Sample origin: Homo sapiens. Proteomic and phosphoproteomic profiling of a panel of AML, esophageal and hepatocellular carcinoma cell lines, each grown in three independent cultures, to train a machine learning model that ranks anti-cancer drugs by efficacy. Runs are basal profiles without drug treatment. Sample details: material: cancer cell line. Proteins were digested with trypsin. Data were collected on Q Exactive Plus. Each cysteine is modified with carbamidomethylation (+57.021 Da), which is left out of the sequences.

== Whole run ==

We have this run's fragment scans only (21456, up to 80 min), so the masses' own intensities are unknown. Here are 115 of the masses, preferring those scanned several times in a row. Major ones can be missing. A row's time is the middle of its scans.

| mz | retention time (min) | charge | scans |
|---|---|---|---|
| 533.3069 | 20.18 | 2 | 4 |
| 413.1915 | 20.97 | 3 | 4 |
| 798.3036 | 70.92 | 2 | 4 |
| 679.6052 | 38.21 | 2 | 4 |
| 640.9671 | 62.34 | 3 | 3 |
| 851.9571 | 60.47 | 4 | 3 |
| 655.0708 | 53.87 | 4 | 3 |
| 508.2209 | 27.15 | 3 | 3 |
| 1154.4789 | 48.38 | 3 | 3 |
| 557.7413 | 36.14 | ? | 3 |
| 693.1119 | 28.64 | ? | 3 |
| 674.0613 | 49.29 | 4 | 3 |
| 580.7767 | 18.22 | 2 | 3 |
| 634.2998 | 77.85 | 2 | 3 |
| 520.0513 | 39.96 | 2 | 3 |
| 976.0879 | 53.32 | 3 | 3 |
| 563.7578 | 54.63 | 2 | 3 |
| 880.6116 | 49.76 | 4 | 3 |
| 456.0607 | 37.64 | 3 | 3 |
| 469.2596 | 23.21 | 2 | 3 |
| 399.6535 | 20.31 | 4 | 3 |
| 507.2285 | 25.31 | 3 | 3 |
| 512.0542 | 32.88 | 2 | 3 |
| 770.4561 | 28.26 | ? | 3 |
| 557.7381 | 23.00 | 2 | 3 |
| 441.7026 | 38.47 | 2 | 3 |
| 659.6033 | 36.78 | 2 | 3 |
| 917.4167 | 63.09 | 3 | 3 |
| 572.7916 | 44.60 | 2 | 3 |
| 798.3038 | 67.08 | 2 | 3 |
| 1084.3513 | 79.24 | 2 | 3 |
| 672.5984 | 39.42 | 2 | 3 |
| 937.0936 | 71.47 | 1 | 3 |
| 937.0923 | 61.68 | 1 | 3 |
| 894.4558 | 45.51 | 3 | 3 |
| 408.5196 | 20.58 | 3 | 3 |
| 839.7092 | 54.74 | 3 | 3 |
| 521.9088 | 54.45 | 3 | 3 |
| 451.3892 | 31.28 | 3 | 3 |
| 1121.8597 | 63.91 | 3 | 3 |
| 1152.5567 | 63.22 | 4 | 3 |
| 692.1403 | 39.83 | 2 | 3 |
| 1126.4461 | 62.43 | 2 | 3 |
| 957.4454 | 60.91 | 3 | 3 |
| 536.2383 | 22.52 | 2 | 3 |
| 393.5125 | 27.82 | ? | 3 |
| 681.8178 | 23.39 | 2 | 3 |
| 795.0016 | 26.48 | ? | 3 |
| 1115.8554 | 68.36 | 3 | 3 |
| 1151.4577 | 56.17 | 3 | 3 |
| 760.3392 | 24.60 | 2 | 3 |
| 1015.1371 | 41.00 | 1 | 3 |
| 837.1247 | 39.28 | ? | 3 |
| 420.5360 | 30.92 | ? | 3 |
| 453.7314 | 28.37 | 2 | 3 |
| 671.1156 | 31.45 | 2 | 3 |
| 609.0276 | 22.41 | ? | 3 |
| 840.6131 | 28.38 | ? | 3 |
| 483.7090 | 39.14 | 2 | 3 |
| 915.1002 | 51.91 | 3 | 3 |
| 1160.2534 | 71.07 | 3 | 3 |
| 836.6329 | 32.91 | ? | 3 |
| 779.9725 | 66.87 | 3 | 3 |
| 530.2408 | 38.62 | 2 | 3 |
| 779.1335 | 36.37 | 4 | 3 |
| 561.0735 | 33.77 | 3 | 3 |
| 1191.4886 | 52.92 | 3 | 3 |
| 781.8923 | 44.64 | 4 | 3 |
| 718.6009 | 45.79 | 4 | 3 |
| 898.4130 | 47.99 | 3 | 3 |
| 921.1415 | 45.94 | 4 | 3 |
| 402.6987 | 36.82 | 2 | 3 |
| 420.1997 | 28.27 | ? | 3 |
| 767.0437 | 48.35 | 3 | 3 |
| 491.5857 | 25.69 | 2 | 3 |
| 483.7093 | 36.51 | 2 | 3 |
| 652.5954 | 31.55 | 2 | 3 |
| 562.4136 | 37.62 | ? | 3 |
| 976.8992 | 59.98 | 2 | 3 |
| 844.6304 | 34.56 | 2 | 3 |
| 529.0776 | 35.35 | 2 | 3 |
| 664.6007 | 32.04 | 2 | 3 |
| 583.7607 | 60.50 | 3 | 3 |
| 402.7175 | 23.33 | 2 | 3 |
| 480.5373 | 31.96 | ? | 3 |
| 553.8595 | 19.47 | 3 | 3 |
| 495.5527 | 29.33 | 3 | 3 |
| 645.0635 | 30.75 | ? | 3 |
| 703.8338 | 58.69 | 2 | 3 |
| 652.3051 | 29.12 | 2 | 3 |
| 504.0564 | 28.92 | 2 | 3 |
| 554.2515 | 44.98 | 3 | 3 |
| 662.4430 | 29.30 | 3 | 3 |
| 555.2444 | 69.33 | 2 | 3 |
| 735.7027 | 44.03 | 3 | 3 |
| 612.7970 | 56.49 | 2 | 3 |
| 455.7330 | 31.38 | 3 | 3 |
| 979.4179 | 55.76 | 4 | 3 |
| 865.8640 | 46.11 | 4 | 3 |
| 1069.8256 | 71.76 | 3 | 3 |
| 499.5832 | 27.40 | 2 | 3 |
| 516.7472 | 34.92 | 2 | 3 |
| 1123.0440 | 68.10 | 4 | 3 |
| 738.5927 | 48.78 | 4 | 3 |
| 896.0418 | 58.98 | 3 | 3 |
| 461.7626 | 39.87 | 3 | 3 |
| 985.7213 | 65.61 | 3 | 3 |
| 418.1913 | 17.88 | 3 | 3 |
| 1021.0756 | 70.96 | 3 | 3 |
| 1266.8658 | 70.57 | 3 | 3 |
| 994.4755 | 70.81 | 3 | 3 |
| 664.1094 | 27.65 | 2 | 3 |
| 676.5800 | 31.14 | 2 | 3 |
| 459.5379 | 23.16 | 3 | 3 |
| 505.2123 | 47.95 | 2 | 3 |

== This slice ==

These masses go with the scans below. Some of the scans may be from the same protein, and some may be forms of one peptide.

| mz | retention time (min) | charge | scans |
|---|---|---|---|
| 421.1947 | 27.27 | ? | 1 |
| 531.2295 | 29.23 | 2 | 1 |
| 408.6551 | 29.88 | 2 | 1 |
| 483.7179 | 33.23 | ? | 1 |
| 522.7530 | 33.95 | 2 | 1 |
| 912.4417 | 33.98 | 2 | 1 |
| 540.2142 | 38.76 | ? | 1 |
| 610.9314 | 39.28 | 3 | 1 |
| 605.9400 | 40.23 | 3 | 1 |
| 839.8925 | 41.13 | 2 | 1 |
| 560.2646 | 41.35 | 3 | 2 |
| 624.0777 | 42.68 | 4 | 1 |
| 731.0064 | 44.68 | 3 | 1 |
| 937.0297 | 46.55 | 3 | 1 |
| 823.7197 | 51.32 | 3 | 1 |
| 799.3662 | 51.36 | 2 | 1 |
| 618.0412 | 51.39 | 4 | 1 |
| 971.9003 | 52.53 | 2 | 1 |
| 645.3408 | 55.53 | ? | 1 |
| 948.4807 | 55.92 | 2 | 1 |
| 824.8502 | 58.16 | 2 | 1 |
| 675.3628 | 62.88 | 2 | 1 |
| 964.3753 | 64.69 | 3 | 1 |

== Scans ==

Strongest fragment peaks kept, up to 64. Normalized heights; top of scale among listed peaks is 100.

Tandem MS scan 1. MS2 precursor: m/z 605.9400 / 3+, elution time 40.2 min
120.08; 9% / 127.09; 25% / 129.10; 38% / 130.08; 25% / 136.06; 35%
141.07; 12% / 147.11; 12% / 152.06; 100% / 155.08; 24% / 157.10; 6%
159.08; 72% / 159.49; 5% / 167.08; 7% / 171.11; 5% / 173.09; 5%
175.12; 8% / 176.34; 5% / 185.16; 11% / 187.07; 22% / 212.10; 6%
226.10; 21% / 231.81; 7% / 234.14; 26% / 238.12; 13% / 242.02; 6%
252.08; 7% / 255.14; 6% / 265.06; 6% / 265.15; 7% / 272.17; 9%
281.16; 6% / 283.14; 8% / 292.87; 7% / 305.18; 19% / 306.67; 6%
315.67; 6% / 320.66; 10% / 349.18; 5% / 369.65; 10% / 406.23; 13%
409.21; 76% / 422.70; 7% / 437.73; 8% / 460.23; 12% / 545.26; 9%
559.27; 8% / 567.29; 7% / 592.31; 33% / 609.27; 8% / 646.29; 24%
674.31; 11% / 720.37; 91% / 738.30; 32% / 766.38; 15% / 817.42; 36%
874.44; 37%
Fragment ions: 127.09 internal GP-CO, 129.10 y(1)-H2O, 147.11 y(1), 155.08 internal GP, 159.08 a(2), 173.09 internal TA, 187.07 b(2), 212.10 internal GPG, 234.14 y(2), 265.06 internal S[Phospho]P, 283.14 internal GPGA, 305.18 y(3), 406.23 y(4), 409.21 y(8)++, 422.70 b(9)-H3PO4++, 437.73 y(9)++, 559.27 b(6)-H2O, 592.31 y(5), 646.29 b(7)-H3PO4, 720.37 y(7), 766.38 y(16)-H3PO4++, 817.42 y(8), 874.44 y(9)
Candidate: DAPVHGS[Phospho]PTGPGAWTASK
Chance of being right: 0.99

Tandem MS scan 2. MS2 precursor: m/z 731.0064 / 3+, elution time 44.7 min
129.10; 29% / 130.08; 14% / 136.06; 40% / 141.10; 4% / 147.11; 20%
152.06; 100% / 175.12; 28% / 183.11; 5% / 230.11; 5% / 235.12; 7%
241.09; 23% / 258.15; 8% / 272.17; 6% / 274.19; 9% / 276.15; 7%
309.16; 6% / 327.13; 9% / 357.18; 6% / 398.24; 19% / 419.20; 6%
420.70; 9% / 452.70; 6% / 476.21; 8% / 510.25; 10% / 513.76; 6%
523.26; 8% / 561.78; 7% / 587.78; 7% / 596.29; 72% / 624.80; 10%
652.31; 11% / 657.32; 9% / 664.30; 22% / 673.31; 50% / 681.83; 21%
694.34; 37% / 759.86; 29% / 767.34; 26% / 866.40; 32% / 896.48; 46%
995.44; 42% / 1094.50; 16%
Fragment ions: 175.12 y(1), 258.15 b(5)++, 357.18 internal QVE, 476.21 b(9)-H2O++, 523.26 y(4), 652.31 y(5), 767.34 y(6), 866.40 y(7), 995.44 y(8), 1094.50 y(9)
Candidate: RASTVSS[Phospho]VTQVEVDENAYR
Chance of being right: 0.25
Also possible: RASTVS[Phospho]SVTQVEVDENAYR 0.20; RAS[Phospho]TVSSVTQVEVDENAYR 0.15; RASTVSSVT[Phospho]QVEVDENAYR 0.15; another sequence or form 0.25

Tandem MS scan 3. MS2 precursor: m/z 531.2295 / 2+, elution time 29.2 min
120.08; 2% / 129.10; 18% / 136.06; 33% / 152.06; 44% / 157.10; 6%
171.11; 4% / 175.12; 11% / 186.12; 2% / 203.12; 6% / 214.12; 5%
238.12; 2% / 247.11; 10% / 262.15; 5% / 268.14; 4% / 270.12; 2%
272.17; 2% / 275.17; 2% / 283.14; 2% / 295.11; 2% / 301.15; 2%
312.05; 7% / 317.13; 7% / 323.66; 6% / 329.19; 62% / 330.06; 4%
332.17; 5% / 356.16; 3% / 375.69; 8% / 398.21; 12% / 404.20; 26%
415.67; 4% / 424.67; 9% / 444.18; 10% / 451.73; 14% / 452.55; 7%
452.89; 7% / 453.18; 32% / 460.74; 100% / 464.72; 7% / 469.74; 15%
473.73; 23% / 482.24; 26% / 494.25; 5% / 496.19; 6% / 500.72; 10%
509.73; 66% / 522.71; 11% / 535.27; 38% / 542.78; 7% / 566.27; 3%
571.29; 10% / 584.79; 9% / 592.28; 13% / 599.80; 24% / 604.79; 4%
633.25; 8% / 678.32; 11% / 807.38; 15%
Fragment ions: 175.12 y(1), 186.12 a(2), 214.12 b(2), 272.17 y(2), 283.14 b(3)-H2O, 301.15 b(3), 329.19 y(3), 332.17 y(7)-H3PO4++, 375.69 y(8)-H3PO4++, 415.67 y(8)-H2O++, 424.67 y(8)++, 482.24 precursor-H3PO4++, 522.71 precursor-NH3++
Candidate: NVSS[Phospho]AGHGPR
Chance of being right: 0.95

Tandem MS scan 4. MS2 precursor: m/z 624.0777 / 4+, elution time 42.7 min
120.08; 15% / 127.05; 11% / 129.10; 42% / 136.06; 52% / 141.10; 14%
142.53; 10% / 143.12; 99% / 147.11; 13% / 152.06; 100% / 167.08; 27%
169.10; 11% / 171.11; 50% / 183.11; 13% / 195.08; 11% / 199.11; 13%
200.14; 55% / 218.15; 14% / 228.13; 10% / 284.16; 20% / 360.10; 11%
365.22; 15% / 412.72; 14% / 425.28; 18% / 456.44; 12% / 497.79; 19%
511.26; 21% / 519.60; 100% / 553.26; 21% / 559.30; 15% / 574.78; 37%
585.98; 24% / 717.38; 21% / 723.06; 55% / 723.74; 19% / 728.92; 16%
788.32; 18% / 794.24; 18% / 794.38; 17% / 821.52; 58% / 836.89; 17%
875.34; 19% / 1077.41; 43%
Fragment ions: 120.08 imm(F), 129.10 b(2)++, 147.11 y(1), 183.11 y(3)++, 200.14 y(2)-H2O, 218.15 y(2), 365.22 y(3), 412.72 y(8)-H3PO4++, 559.30 y(5), 821.52 b(8), 836.89 y(16)++
Candidate: KKPSVLPAPPEGATPTS[Phospho]PVGHFAK
Chance of being right: 0.75
Also possible: KKPSVLPAPPEGAT[Phospho]PTSPVGHFAK 0.10; another sequence or form 0.15

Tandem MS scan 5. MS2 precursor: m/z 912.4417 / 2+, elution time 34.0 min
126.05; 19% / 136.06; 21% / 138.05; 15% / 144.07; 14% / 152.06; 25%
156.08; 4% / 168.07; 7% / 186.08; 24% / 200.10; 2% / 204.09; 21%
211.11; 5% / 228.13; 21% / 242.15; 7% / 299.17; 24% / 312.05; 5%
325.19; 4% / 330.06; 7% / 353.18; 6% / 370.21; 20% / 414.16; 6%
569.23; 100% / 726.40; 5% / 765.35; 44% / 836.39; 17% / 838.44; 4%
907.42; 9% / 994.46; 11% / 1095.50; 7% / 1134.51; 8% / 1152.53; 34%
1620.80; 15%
Fragment ions: 138.05 ox HexNAc fragment, 144.07 ox HexNAc fragment, 156.08 y(1), 168.07 ox HexNAc-2H2O, 186.08 ox HexNAc-H2O, 200.10 internal QA, 204.09 ox HexNAc, 211.11 b(2)-NH3, 228.13 b(2), 242.15 internal AAV, 299.17 b(3), 353.18 b(4)-NH3, 370.21 b(4), 414.16 internal PSDN, 569.23 y(5), 765.35 y(7), 836.39 y(8), 838.44 b(10)-H2O, 907.42 y(9), 994.46 y(10), 1095.50 y(11), 1134.51 y(12)-H2O, 1152.53 y(12), 1620.80 Y0
Candidate: VQAAVGTSAAPVPSDNH plus O-linked sugar of composition HexNAc1 (+203.079 Da), site not determined
Chance of being right: 0.90

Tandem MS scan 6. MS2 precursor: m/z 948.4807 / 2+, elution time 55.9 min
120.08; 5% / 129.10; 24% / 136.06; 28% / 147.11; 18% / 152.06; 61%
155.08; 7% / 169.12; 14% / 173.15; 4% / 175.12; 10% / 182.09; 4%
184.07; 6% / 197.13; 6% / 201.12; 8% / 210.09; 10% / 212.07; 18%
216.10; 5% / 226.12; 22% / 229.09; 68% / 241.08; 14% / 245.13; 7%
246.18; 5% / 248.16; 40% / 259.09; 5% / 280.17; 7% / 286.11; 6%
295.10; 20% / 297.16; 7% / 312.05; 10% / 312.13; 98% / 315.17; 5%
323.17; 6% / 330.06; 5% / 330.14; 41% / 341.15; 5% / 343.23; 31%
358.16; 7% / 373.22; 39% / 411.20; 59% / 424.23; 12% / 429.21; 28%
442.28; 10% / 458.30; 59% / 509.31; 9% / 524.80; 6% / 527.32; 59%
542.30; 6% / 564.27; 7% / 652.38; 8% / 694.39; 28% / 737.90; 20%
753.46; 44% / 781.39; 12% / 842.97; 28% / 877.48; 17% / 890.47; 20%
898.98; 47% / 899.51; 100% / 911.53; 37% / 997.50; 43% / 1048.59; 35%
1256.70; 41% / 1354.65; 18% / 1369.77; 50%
Fragment ions: 120.08 imm(F), 129.10 y(1)-H2O, 147.11 y(1), 201.12 internal TV, 212.07 b(2)-NH3, 216.10 internal NT, 229.09 b(2), 245.13 internal PF, 248.16 y(2), 297.16 internal NTV-H2O, 312.13 b(3)-H2O, 315.17 internal NTV, 330.14 b(3), 343.23 y(3)-H2O, 358.16 internal IDE, 373.22 internal PFK, 411.20 b(4)-H2O, 429.21 b(4), 458.30 y(4), 527.32 y(5)-H3PO4, 542.30 b(5), 997.50 y(8), 1256.70 y(11)-H3PO4, 1354.65 y(11), 1369.77 y(12)-H3PO4
Candidate: NNTVIDELPFKS[Phospho]PITK
Chance of being right: 0.99

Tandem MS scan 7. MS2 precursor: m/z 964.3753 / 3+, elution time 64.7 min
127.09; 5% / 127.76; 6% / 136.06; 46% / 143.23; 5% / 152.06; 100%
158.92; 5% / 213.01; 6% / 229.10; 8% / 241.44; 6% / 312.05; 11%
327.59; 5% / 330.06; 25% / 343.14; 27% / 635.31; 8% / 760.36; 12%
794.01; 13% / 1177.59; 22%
Fragment ions: 635.31 y(5), 760.36 y(14)++, 1177.59 y(11)
Candidate: S[Phospho]DSTNS[Phospho]EDNYVPMNPGSSTLLAM[Oxidation]ER
Chance of being right: 0.10
Also possible: S[Phospho]DS[Phospho]TNSEDNYVPMNPGSSTLLAM[Oxidation]ER 0.10; SDS[Phospho]TNS[Phospho]EDNYVPMNPGSSTLLAM[Oxidation]ER 0.10; S[Phospho]DST[Phospho]NSEDNYVPMNPGSSTLLAM[Oxidation]ER 0.05; another sequence or form 0.65

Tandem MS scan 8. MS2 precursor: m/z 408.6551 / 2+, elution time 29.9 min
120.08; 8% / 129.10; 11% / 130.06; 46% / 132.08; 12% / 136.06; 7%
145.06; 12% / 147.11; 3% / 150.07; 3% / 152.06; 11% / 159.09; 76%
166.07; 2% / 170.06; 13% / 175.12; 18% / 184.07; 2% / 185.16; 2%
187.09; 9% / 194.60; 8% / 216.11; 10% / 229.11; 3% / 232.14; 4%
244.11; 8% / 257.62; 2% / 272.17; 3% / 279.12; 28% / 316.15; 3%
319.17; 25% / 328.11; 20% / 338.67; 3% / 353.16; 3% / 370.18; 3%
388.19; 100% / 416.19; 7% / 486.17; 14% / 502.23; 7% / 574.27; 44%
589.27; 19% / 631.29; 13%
Fragment ions: 145.06 b(2), 159.09 imm(W), 175.12 y(1), 194.60 y(4)-H3PO4++, 216.11 internal GW-CO, 232.14 y(2), 244.11 internal GW, 316.15 y(6)-H3PO4++, 319.17 y(3), 328.11 y(5)-NH3++, 388.19 y(4)-H3PO4, 486.17 y(4), 574.27 y(5)-H3PO4, 631.29 y(6)-H3PO4
Candidate: SGWS[Phospho]SGR
Chance of being right: 0.98

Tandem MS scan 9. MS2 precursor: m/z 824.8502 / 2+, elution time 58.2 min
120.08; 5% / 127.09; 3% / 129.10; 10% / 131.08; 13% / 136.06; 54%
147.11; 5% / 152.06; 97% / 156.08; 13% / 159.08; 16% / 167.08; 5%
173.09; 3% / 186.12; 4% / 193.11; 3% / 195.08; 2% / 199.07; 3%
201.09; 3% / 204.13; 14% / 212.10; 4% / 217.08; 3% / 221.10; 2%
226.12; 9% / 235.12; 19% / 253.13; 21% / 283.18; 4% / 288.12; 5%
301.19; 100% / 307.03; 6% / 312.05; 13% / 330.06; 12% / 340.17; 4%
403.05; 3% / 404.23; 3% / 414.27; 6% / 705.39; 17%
Fragment ions: 120.08 imm(F), 129.10 y(1)-H2O, 131.08 a(2), 147.11 y(1), 159.08 b(2), 186.12 y(2)-H2O, 204.13 y(2), 283.18 y(3)-H2O, 288.12 b(3), 301.19 y(3), 414.27 y(4), 705.39 y(7)
Candidate: SAESMS[Phospho]DGVGSFLPGK
Chance of being right: 0.65
Also possible: SAES[Phospho]MSDGVGSFLPGK 0.20

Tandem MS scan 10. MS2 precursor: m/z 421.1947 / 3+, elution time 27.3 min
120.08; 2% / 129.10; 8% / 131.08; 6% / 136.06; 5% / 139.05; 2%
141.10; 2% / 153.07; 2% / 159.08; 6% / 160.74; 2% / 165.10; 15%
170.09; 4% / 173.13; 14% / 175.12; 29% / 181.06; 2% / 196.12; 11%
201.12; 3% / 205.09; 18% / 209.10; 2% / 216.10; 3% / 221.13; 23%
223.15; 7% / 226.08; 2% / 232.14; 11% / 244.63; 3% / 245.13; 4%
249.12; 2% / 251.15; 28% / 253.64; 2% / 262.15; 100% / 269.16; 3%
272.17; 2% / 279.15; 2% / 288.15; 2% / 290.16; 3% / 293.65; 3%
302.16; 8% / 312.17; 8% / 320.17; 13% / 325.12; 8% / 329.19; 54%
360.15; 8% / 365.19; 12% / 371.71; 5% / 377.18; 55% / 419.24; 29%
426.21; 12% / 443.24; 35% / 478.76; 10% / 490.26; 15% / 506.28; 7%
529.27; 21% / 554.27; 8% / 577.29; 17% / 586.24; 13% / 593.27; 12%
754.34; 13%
Fragment ions: 165.10 y(3)++, 175.12 y(1), 223.15 a(2), 232.14 y(2), 251.15 b(2), 253.64 b(5)-H3PO4++, 312.17 y(3)-NH3, 320.17 b(3)-H3PO4, 329.19 y(3), 419.24 b(4)-H3PO4, 426.21 y(4)-NH3, 443.24 y(4), 506.28 b(5)-H3PO4, 554.27 y(5)-NH3, 586.24 b(5)-H2O
Candidate: HLS[Phospho]VSSQNPGR
Chance of being right: 0.50
Also possible: HLSVS[Phospho]SQNPGR 0.45; HLSVSS[Phospho]QNPGR 0.05

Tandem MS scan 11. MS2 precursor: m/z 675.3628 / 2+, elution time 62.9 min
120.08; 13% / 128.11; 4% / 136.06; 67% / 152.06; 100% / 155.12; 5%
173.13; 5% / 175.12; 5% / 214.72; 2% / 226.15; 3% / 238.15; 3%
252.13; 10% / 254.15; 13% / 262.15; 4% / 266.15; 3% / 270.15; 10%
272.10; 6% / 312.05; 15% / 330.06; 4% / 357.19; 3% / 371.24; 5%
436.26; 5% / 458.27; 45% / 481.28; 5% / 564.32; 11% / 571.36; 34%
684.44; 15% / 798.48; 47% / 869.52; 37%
Fragment ions: 175.12 y(1), 270.15 b(3)-H3PO4, 371.24 y(3), 458.27 y(4), 571.36 y(5), 684.44 y(6), 798.48 y(7), 869.52 y(8)
Candidate: VT[Phospho]SLANLISPVR
Chance of being right: 0.75
Also possible: VTS[Phospho]LANLISPVR 0.25

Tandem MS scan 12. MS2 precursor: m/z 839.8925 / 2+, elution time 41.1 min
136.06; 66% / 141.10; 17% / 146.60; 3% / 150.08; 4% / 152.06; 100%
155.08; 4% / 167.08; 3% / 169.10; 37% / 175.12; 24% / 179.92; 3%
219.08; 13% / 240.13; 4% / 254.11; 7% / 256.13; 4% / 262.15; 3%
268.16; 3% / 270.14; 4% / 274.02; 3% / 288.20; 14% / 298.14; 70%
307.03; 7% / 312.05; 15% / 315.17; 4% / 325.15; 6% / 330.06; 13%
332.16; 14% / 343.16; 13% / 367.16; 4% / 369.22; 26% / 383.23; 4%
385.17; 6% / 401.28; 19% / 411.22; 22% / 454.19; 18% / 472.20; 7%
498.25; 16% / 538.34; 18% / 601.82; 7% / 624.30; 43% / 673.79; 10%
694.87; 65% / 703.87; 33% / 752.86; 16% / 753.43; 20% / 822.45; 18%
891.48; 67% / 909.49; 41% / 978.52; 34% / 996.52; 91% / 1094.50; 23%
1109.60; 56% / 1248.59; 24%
Fragment ions: 175.12 y(1), 254.11 b(3)-H2O, 256.13 internal SPA, 288.20 y(2), 298.14 internal PAE, 315.17 a(4), 325.15 b(4)-H2O, 343.16 b(4), 385.17 internal SPAE, 401.28 y(3), 411.22 internal PAEL, 454.19 b(5)-H2O, 472.20 b(5), 498.25 internal PAELS, 538.34 y(4), 703.87 y(13)-H3PO4++, 752.86 y(13)++, 753.43 y(6), 822.45 y(7)-H3PO4, 909.49 y(8)-H3PO4, 996.52 y(9)-H3PO4, 1094.50 y(9), 1109.60 y(10)-H3PO4
Candidate: SSPAELSSS[Phospho]SQHLLR
Chance of being right: 0.90

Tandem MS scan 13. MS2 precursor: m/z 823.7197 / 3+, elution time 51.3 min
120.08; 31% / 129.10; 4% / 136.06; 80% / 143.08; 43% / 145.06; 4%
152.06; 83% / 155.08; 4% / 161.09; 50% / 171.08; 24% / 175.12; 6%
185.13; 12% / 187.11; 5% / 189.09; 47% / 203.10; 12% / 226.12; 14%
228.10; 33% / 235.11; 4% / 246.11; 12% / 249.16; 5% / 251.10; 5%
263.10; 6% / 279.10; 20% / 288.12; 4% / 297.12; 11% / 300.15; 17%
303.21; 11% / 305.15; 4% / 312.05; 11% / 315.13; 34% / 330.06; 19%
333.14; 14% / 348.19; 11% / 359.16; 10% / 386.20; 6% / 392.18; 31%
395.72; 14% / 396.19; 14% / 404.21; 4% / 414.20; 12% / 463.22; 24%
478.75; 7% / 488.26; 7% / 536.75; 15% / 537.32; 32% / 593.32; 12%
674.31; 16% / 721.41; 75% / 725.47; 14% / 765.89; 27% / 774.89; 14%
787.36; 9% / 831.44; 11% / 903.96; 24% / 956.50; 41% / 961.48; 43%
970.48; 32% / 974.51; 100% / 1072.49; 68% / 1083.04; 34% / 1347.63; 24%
Fragment ions: 120.08 imm(F), 129.10 y(1)-H2O, 145.06 internal GS, 161.09 a(2), 171.08 b(2)-H2O, 185.13 internal LA, 187.11 internal SV, 189.09 b(2), 226.12 internal QP, 228.10 b(3)-H2O, 235.11 internal DF-CO, 246.11 b(3), 251.10 internal DY-CO, 263.10 internal DF, 279.10 internal DY, 300.15 internal ALD, 303.21 y(2), 305.15 a(4), 315.13 b(4)-H2O, 333.14 b(4), 348.19 internal YLA, 359.16 internal GSVD, 392.18 internal DYL, 395.72 y(7)-H3PO4++, 414.20 b(5)-H2O, 463.22 internal DYLA, 536.75 y(9)++, 537.32 y(4), 674.31 y(11)++, 721.41 y(6), 774.89 y(14)-H3PO4++, 831.44 y(15)-H3PO4++, 970.48 y(17)-H3PO4++, 974.51 y(9)-H3PO4, 1072.49 y(9)
Candidate: STGSVDYLALDFQPSS[Phospho]PSPHRK
Chance of being right: 0.98

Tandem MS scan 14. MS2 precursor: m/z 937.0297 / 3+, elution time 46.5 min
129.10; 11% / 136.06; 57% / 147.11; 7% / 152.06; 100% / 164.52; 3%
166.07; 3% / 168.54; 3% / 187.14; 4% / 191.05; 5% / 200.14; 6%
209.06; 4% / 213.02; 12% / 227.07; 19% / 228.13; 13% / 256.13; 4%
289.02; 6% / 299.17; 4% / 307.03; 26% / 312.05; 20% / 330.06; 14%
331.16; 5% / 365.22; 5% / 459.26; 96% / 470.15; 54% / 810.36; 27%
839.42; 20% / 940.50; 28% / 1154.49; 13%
Fragment ions: 129.10 y(1)-H2O, 147.11 y(1), 200.14 y(2)-H2O, 331.16 b(3), 365.22 y(3), 810.36 y(7), 1154.49 y(10)
Candidate: SKDYDVYS[Phospho]DNDICSQESEDNFAK
Chance of being right: 0.25
Also possible: SKDYDVY[Phospho]SDNDICSQESEDNFAK 0.15; SKDY[Phospho]DVYSDNDICSQESEDNFAK 0.10; S[Phospho]KDYDVYSDNDICSQESEDNFAK 0.05; another sequence or form 0.45

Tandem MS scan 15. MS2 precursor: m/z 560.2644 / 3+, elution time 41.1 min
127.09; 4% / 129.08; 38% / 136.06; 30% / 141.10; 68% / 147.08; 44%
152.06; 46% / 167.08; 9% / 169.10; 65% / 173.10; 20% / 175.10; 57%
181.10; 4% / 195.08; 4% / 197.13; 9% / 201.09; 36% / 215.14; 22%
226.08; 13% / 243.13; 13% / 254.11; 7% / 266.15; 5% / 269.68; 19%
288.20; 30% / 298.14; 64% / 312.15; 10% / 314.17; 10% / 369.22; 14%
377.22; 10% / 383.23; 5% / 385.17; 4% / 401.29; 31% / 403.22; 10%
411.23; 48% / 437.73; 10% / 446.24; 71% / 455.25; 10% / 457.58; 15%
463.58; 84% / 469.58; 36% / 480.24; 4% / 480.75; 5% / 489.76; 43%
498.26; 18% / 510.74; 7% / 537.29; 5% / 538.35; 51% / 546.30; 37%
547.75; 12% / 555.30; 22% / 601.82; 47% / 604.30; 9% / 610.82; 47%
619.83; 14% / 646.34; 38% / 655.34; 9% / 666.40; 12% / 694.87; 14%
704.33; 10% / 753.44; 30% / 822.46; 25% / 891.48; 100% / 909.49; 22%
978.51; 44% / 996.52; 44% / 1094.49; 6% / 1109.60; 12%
Same neutral mass as scan 12, at another charge and at about the same time. Shared peaks include that scan's y(2), y(3), y(4), y(6) and y(9).
Fragment ions: 147.08 a(2), 254.11 b(3)-H2O, 269.68 y(4)++, 288.20 y(2), 298.14 internal PAE, 314.17 internal AEL, 377.22 y(6)++, 385.17 internal SPAE, 401.29 y(3), 411.23 internal PAEL, 455.25 y(8)-H3PO4++, 538.35 y(4), 547.75 y(9)++, 555.30 y(10)-H3PO4++, 604.30 y(10)++, 619.83 y(11)-H3PO4++, 655.34 y(12)-H3PO4++, 666.40 y(5), 704.33 y(12)++, 753.44 y(6), 822.46 y(7)-H3PO4, 909.49 y(8)-H3PO4, 996.52 y(9)-H3PO4, 1094.49 y(9), 1109.60 y(10)-H3PO4
Candidate: SSPAELSSS[Phospho]SQHLLR
Chance of being right: 0.85
Also possible: SSPAELSS[Phospho]SSQHLLR 0.15

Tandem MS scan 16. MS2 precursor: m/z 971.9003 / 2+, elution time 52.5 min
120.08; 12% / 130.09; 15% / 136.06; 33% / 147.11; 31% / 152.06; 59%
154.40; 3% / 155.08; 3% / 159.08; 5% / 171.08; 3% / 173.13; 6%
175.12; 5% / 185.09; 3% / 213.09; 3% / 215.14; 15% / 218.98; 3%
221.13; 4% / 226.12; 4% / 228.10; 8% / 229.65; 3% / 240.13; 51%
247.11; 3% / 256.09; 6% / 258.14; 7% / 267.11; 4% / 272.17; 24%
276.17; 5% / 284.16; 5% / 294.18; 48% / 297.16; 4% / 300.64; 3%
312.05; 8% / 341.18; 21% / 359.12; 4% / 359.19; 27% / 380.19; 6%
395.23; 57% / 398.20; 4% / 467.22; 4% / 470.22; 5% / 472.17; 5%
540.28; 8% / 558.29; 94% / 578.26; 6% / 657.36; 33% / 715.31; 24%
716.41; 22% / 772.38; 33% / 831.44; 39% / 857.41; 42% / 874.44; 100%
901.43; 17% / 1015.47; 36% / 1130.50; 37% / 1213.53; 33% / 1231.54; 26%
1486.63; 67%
Fragment ions: 120.08 imm(F), 130.09 y(1)-NH3, 147.11 y(1), 159.08 internal TG, 215.14 internal LT, 240.13 b(3)-H2O, 258.14 b(3), 276.17 y(2)-H2O, 294.18 y(2), 341.18 b(4)-H2O, 359.12 internal DNE, 359.19 b(4), 395.23 y(3), 398.20 b(5)-H2O, 540.28 y(4)-H2O, 558.29 y(4), 657.36 y(5), 715.31 y(12)-H3PO4++, 772.38 y(6), 901.43 y(7), 1015.47 y(8), 1130.50 y(9), 1213.53 y(10)-H2O, 1231.54 y(10), 1486.63 y(13)-H3PO4
Candidate: GSLTGS[Phospho]ETDNEDVYTFK
Chance of being right: 0.99

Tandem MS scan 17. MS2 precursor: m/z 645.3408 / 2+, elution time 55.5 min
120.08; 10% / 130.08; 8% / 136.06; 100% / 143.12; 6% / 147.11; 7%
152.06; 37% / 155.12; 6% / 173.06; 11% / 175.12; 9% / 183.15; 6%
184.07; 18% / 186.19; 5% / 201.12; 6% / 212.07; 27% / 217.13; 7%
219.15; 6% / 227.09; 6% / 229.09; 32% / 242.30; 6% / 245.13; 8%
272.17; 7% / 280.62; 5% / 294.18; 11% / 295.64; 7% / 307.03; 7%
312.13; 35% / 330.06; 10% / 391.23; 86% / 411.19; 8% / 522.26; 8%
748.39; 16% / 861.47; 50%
Compared with scan 6, the neutral mass is about 606.28 Da lighter. Shared peaks include scan 6's b(2) and y(1). Shifted by that mass: that scan's y(8) to 391.23 (y(3) here), y(11) to 748.39 (y(6) here).
Fragment ions: 120.08 imm(F), 130.08 y(1)-NH3, 147.11 y(1), 201.12 internal TV, 212.07 b(2)-NH3, 217.13 internal PF-CO, 229.09 b(2), 245.13 internal PF, 294.18 y(2), 312.13 b(3)-H2O, 391.23 y(3), 411.19 b(4)-H2O, 748.39 y(6), 861.47 y(7)
Candidate: NNTVIDELPFK
Chance of being right: 0.99

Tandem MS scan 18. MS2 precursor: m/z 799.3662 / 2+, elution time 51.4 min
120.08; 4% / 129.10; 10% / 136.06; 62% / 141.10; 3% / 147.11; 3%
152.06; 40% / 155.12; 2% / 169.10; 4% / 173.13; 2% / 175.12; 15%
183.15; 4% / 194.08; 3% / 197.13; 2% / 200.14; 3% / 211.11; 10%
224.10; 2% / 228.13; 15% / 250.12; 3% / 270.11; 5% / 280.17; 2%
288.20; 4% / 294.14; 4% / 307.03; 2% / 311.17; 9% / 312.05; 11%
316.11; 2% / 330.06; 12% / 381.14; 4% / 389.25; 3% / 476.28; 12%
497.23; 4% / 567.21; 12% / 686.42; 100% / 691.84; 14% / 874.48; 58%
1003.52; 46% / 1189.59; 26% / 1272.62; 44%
Fragment ions: 175.12 y(1), 200.14 a(2), 211.11 b(2)-NH3, 228.13 b(2), 288.20 y(2), 311.17 b(3)-H3PO4, 316.11 internal GEE, 476.28 y(4), 497.23 b(5)-H3PO4, 686.42 y(6), 874.48 y(8), 1003.52 y(9), 1189.59 y(11), 1272.62 y(12)-H3PO4
Candidate: VQT[Phospho]GEEGMPLSTIR
Chance of being right: 0.99

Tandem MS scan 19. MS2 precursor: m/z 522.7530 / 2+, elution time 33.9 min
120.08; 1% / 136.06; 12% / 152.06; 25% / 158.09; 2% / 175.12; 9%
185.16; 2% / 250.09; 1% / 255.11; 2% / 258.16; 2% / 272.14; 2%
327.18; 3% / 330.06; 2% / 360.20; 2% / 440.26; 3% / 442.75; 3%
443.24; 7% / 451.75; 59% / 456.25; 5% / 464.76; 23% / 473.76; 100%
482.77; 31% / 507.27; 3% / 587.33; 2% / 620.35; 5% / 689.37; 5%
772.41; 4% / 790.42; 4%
Fragment ions: 120.08 imm(F), 158.09 y(1)-NH3, 175.12 y(1), 258.16 b(2), 272.14 y(2)-NH3, 327.18 b(3)-H3PO4, 360.20 y(3), 440.26 b(4)-H3PO4, 473.76 precursor-H3PO4++, 507.27 y(4), 587.33 b(5)-H3PO4, 620.35 y(5), 689.37 y(6)-H3PO4, 772.41 b(7)-H3PO4, 790.42 y(7)-H3PO4
Candidate: RTS[Phospho]LFANR
Chance of being right: 0.99

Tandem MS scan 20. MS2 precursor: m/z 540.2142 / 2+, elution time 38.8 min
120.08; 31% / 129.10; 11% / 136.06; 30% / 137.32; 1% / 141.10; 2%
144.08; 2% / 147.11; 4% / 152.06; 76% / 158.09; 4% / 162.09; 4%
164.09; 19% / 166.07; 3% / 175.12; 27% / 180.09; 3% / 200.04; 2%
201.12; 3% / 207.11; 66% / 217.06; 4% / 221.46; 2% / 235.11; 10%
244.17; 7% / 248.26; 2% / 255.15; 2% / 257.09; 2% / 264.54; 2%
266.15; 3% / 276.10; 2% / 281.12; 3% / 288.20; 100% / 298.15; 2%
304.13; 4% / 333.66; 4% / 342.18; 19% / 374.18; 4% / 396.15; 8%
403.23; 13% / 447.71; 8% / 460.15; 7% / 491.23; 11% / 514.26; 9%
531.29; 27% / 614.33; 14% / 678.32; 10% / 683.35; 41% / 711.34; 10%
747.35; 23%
Fragment ions: 120.08 imm(F), 158.09 y(1)-NH3, 175.12 y(1), 207.11 a(2), 235.11 b(2), 266.15 y(4)++, 276.10 internal M[Oxidation]Q, 288.20 y(2), 304.13 b(3)-H3PO4, 374.18 y(6)-H3PO4++, 403.23 y(3), 447.71 y(7)-H3PO4++, 491.23 precursor-H3PO4++, 514.26 y(4)-NH3, 531.29 y(4), 614.33 y(5)-CH4SO, 678.32 y(5), 747.35 y(6)-H3PO4
Candidate: SFS[Phospho]M[Oxidation]QDLR
Chance of being right: 0.99

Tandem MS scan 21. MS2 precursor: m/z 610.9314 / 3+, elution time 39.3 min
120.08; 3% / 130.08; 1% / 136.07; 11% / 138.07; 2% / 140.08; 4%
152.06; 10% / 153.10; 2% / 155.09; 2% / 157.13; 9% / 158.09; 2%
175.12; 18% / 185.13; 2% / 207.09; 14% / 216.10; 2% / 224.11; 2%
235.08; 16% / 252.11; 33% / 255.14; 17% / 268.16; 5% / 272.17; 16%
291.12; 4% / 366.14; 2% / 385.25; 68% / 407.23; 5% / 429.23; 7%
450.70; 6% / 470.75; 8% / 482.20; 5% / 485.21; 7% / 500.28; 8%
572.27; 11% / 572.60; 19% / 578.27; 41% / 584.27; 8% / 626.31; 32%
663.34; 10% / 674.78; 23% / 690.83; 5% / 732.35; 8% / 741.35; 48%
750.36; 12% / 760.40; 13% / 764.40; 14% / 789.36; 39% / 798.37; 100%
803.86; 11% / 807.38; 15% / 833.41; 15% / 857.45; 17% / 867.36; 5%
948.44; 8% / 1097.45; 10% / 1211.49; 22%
Fragment ions: 120.08 imm(F), 158.09 y(1)-NH3, 175.12 y(1), 216.10 internal NT, 224.11 a(2), 235.08 b(2)-NH3, 252.11 b(2), 255.14 y(2)-NH3, 272.17 y(2), 385.25 y(3), 450.70 b(7)++, 482.20 b(4), 485.21 b(8)-H3PO4++, 500.28 y(4), 578.27 precursor-H3PO4+++, 626.31 y(10)-H3PO4++, 663.34 y(5), 674.78 b(11)-H3PO4++, 690.83 y(11)-H3PO4++, 741.35 y(12)-H3PO4++, 764.40 y(6), 798.37 y(13)-H3PO4++, 833.41 y(7)-H3PO4, 948.44 y(8)-H3PO4
Candidate: HNTEFRDS[Phospho]TYDLPR
Chance of being right: 0.98

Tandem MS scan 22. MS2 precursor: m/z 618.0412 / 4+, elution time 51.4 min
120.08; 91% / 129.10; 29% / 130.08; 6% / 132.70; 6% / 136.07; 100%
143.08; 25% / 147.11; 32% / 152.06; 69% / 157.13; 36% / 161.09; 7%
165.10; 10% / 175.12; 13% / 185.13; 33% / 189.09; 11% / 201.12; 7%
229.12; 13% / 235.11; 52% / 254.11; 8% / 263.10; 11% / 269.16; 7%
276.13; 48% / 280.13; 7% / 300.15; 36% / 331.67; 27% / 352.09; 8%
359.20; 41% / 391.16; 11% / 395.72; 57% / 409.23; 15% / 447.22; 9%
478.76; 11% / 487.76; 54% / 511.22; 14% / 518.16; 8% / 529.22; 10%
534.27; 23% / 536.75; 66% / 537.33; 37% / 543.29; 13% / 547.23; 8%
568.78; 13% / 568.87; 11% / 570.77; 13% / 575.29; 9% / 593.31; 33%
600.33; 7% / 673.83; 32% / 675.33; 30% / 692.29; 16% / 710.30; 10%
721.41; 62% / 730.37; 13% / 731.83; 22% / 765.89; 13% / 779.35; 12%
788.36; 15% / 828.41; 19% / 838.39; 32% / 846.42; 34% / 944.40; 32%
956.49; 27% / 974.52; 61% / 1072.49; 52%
Fragment ions: -
Candidate: no reliable match

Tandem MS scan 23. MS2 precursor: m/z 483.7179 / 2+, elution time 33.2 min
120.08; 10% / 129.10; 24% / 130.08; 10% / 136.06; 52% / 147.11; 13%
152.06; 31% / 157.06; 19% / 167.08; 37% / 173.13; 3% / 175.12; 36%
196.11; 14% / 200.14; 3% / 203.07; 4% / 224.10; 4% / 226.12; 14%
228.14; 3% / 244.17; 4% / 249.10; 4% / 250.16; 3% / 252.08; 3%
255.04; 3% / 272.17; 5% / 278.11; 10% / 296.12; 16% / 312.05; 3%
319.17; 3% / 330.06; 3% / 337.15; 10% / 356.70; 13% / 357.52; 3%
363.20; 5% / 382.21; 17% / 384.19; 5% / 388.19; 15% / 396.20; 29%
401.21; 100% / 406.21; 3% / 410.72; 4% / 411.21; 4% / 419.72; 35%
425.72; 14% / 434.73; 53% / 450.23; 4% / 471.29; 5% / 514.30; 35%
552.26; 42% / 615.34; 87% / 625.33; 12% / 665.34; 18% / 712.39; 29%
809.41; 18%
Fragment ions: 157.06 b(2)-H3PO4, 175.12 y(1), 255.04 b(2), 356.70 y(6)++, 384.19 y(3)-NH3, 401.21 y(3), 434.73 precursor-H3PO4++, 514.30 y(4), 615.34 y(5), 712.39 y(6)
Candidate: SS[Phospho]PTLPER
Chance of being right: 0.65
Also possible: S[Phospho]SPTLPER 0.35

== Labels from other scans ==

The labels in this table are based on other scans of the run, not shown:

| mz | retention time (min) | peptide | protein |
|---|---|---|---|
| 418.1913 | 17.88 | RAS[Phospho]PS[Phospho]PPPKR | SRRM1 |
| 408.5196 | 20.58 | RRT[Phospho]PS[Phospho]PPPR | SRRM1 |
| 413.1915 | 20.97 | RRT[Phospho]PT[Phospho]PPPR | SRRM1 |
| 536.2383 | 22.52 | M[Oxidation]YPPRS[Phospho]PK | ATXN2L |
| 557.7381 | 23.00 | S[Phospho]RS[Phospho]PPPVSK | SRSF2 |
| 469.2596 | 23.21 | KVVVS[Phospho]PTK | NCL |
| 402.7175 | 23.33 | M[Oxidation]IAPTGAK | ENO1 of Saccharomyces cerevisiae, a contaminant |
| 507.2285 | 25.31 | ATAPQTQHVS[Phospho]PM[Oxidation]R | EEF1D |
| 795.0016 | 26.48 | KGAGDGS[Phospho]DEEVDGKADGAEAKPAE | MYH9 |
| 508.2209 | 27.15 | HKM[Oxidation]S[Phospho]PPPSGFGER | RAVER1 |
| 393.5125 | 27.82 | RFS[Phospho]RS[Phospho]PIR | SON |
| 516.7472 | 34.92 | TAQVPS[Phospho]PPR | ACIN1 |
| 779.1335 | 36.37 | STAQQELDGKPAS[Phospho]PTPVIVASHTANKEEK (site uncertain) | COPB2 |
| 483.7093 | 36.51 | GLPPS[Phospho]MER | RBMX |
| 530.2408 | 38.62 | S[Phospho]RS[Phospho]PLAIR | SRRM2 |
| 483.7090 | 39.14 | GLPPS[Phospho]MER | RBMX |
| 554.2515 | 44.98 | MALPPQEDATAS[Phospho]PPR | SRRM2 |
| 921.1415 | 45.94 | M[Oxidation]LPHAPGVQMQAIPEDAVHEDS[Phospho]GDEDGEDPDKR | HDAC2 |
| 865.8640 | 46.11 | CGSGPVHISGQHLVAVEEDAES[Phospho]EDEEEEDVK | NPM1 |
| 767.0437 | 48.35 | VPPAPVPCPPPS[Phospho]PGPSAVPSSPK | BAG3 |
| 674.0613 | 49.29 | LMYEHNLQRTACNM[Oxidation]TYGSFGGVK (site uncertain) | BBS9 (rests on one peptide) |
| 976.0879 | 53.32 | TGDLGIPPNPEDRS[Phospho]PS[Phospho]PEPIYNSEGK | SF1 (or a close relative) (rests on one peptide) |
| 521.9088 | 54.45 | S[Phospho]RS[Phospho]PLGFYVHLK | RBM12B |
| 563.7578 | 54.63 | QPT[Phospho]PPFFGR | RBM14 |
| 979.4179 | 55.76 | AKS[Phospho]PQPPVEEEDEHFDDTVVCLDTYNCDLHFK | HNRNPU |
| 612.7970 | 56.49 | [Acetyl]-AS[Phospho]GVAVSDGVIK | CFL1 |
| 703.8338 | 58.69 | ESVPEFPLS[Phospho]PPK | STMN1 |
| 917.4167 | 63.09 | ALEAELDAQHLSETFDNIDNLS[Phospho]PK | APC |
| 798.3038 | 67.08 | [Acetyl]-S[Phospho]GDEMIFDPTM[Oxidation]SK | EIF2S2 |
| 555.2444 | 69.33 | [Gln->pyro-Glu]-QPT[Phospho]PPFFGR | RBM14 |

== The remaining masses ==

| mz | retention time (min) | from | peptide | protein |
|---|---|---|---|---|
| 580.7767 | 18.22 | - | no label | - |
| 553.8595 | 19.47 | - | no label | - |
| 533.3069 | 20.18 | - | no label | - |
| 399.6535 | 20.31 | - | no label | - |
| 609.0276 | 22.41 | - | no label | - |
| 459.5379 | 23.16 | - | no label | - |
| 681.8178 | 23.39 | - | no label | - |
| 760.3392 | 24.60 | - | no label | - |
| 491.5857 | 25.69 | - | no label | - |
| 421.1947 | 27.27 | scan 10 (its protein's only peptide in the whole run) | HLS[Phospho]VSSQNPGR (site uncertain) | MAP3K3 (rests on one peptide) |
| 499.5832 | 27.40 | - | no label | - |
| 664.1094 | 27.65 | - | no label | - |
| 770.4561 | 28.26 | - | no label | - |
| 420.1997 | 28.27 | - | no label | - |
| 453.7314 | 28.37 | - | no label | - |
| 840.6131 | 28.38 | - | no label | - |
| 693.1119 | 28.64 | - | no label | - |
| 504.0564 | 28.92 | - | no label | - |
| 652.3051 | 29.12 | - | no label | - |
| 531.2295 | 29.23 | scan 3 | NVSS[Phospho]AGHGPR | GAB2 |
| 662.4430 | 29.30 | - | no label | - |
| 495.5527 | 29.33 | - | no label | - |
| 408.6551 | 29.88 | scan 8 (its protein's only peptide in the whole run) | SGWS[Phospho]SGR | DDX50 (rests on one peptide) |
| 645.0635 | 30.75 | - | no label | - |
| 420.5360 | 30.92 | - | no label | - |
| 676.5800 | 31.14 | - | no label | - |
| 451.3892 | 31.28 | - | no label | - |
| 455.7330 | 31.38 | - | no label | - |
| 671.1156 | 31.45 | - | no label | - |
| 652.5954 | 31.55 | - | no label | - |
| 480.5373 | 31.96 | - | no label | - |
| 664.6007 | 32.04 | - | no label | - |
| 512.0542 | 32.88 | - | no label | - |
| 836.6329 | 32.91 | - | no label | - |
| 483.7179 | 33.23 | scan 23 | SS[Phospho]PTLPER (site uncertain) | IRX1 |
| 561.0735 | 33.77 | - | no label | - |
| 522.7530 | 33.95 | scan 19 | RTS[Phospho]LFANR | AGAP2 |
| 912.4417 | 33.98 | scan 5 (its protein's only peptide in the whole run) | VQAAVGTSAAPVPSDNH + O-linked sugar of composition HexNAc1 (+203.079 Da) (site open) | APOE (rests on one peptide) |
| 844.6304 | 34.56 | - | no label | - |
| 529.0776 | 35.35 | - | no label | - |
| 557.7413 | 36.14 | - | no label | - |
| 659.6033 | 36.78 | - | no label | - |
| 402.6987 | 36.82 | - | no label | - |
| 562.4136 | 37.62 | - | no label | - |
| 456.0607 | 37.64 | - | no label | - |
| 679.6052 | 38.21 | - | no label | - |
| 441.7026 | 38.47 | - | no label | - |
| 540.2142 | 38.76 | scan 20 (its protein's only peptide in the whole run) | SFS[Phospho]M[Oxidation]QDLR | REEP4 (rests on one peptide) |
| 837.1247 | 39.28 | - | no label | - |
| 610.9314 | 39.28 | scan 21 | HNTEFRDS[Phospho]TYDLPR | GAB2 |
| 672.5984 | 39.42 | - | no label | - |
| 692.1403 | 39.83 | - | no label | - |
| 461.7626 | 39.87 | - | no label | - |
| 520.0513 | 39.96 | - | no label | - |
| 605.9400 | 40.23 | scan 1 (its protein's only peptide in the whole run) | DAPVHGS[Phospho]PTGPGAWTASK | PDCD2L (rests on one peptide) |
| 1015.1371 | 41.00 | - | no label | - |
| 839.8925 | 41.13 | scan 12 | SSPAELSSS[Phospho]SQHLLR | GAB2 |
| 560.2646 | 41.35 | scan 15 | SSPAELSSS[Phospho]SQHLLR (site uncertain) | GAB2 |
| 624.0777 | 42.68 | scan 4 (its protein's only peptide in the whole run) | KKPSVLPAPPEGATPTS[Phospho]PVGHFAK (site uncertain) | FOXO4 (rests on one peptide) |
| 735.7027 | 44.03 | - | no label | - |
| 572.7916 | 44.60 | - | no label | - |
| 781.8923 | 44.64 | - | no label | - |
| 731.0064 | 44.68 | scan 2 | RASTVSS[Phospho]VTQVEVDENAYR (only a guess) | NET1, if the peptide is right |
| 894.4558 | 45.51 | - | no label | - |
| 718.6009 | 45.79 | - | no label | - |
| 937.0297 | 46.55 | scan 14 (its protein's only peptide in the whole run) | SKDYDVYS[Phospho]DNDICSQESEDNFAK (only a guess) | ZC3H8, if the peptide is right (rests on one peptide) |
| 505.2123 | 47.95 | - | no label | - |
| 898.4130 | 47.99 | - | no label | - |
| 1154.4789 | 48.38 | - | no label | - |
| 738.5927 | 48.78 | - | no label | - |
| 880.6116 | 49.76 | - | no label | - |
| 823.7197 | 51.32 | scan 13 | STGSVDYLALDFQPSS[Phospho]PSPHRK | GAB2 |
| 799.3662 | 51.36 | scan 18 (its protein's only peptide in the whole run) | VQT[Phospho]GEEGMPLSTIR | CDK6 (rests on one peptide) |
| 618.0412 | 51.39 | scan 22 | no label | - |
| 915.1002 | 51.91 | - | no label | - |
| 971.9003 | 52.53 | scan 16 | GSLTGS[Phospho]ETDNEDVYTFK | GAB2 |
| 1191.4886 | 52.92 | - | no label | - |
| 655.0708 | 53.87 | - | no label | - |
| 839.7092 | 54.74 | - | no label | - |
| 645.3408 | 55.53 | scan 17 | NNTVIDELPFK | GAB2 |
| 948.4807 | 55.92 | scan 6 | NNTVIDELPFKS[Phospho]PITK | GAB2 |
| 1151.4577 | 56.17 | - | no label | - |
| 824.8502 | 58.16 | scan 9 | SAESMS[Phospho]DGVGSFLPGK (site uncertain) | GAB2 |
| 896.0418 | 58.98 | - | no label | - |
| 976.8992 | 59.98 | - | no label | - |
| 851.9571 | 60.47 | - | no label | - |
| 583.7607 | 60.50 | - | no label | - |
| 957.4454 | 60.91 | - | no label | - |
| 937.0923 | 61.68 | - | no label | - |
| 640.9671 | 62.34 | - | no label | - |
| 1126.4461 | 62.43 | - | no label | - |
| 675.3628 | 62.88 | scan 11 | VT[Phospho]SLANLISPVR (site uncertain) | NET1 |
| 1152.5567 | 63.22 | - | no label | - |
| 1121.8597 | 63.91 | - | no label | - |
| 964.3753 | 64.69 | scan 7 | S[Phospho]DSTNS[Phospho]EDNYVPMNPGSSTLLAM[Oxidation]ER (only a guess) | GAB2, if the peptide is right |
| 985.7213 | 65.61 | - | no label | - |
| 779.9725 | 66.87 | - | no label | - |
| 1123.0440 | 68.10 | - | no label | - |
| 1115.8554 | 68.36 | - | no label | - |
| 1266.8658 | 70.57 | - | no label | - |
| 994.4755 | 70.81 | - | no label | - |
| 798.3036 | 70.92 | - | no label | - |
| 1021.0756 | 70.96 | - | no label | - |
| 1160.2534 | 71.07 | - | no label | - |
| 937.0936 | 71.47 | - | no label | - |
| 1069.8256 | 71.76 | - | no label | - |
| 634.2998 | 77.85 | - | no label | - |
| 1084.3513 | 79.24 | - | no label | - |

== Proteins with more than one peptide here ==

- Scans 3, 6, 9, 12, 13, 15, 16, 17 and 21: 8 peptides of GRB2-associated-binding protein 2 (GAB2, Q9UQC2). These scans cover residues 130-154, 257-270, 280-296, 422-437, 532-547 and 608-629 of its 676 residues. Scan 7 may belong here too.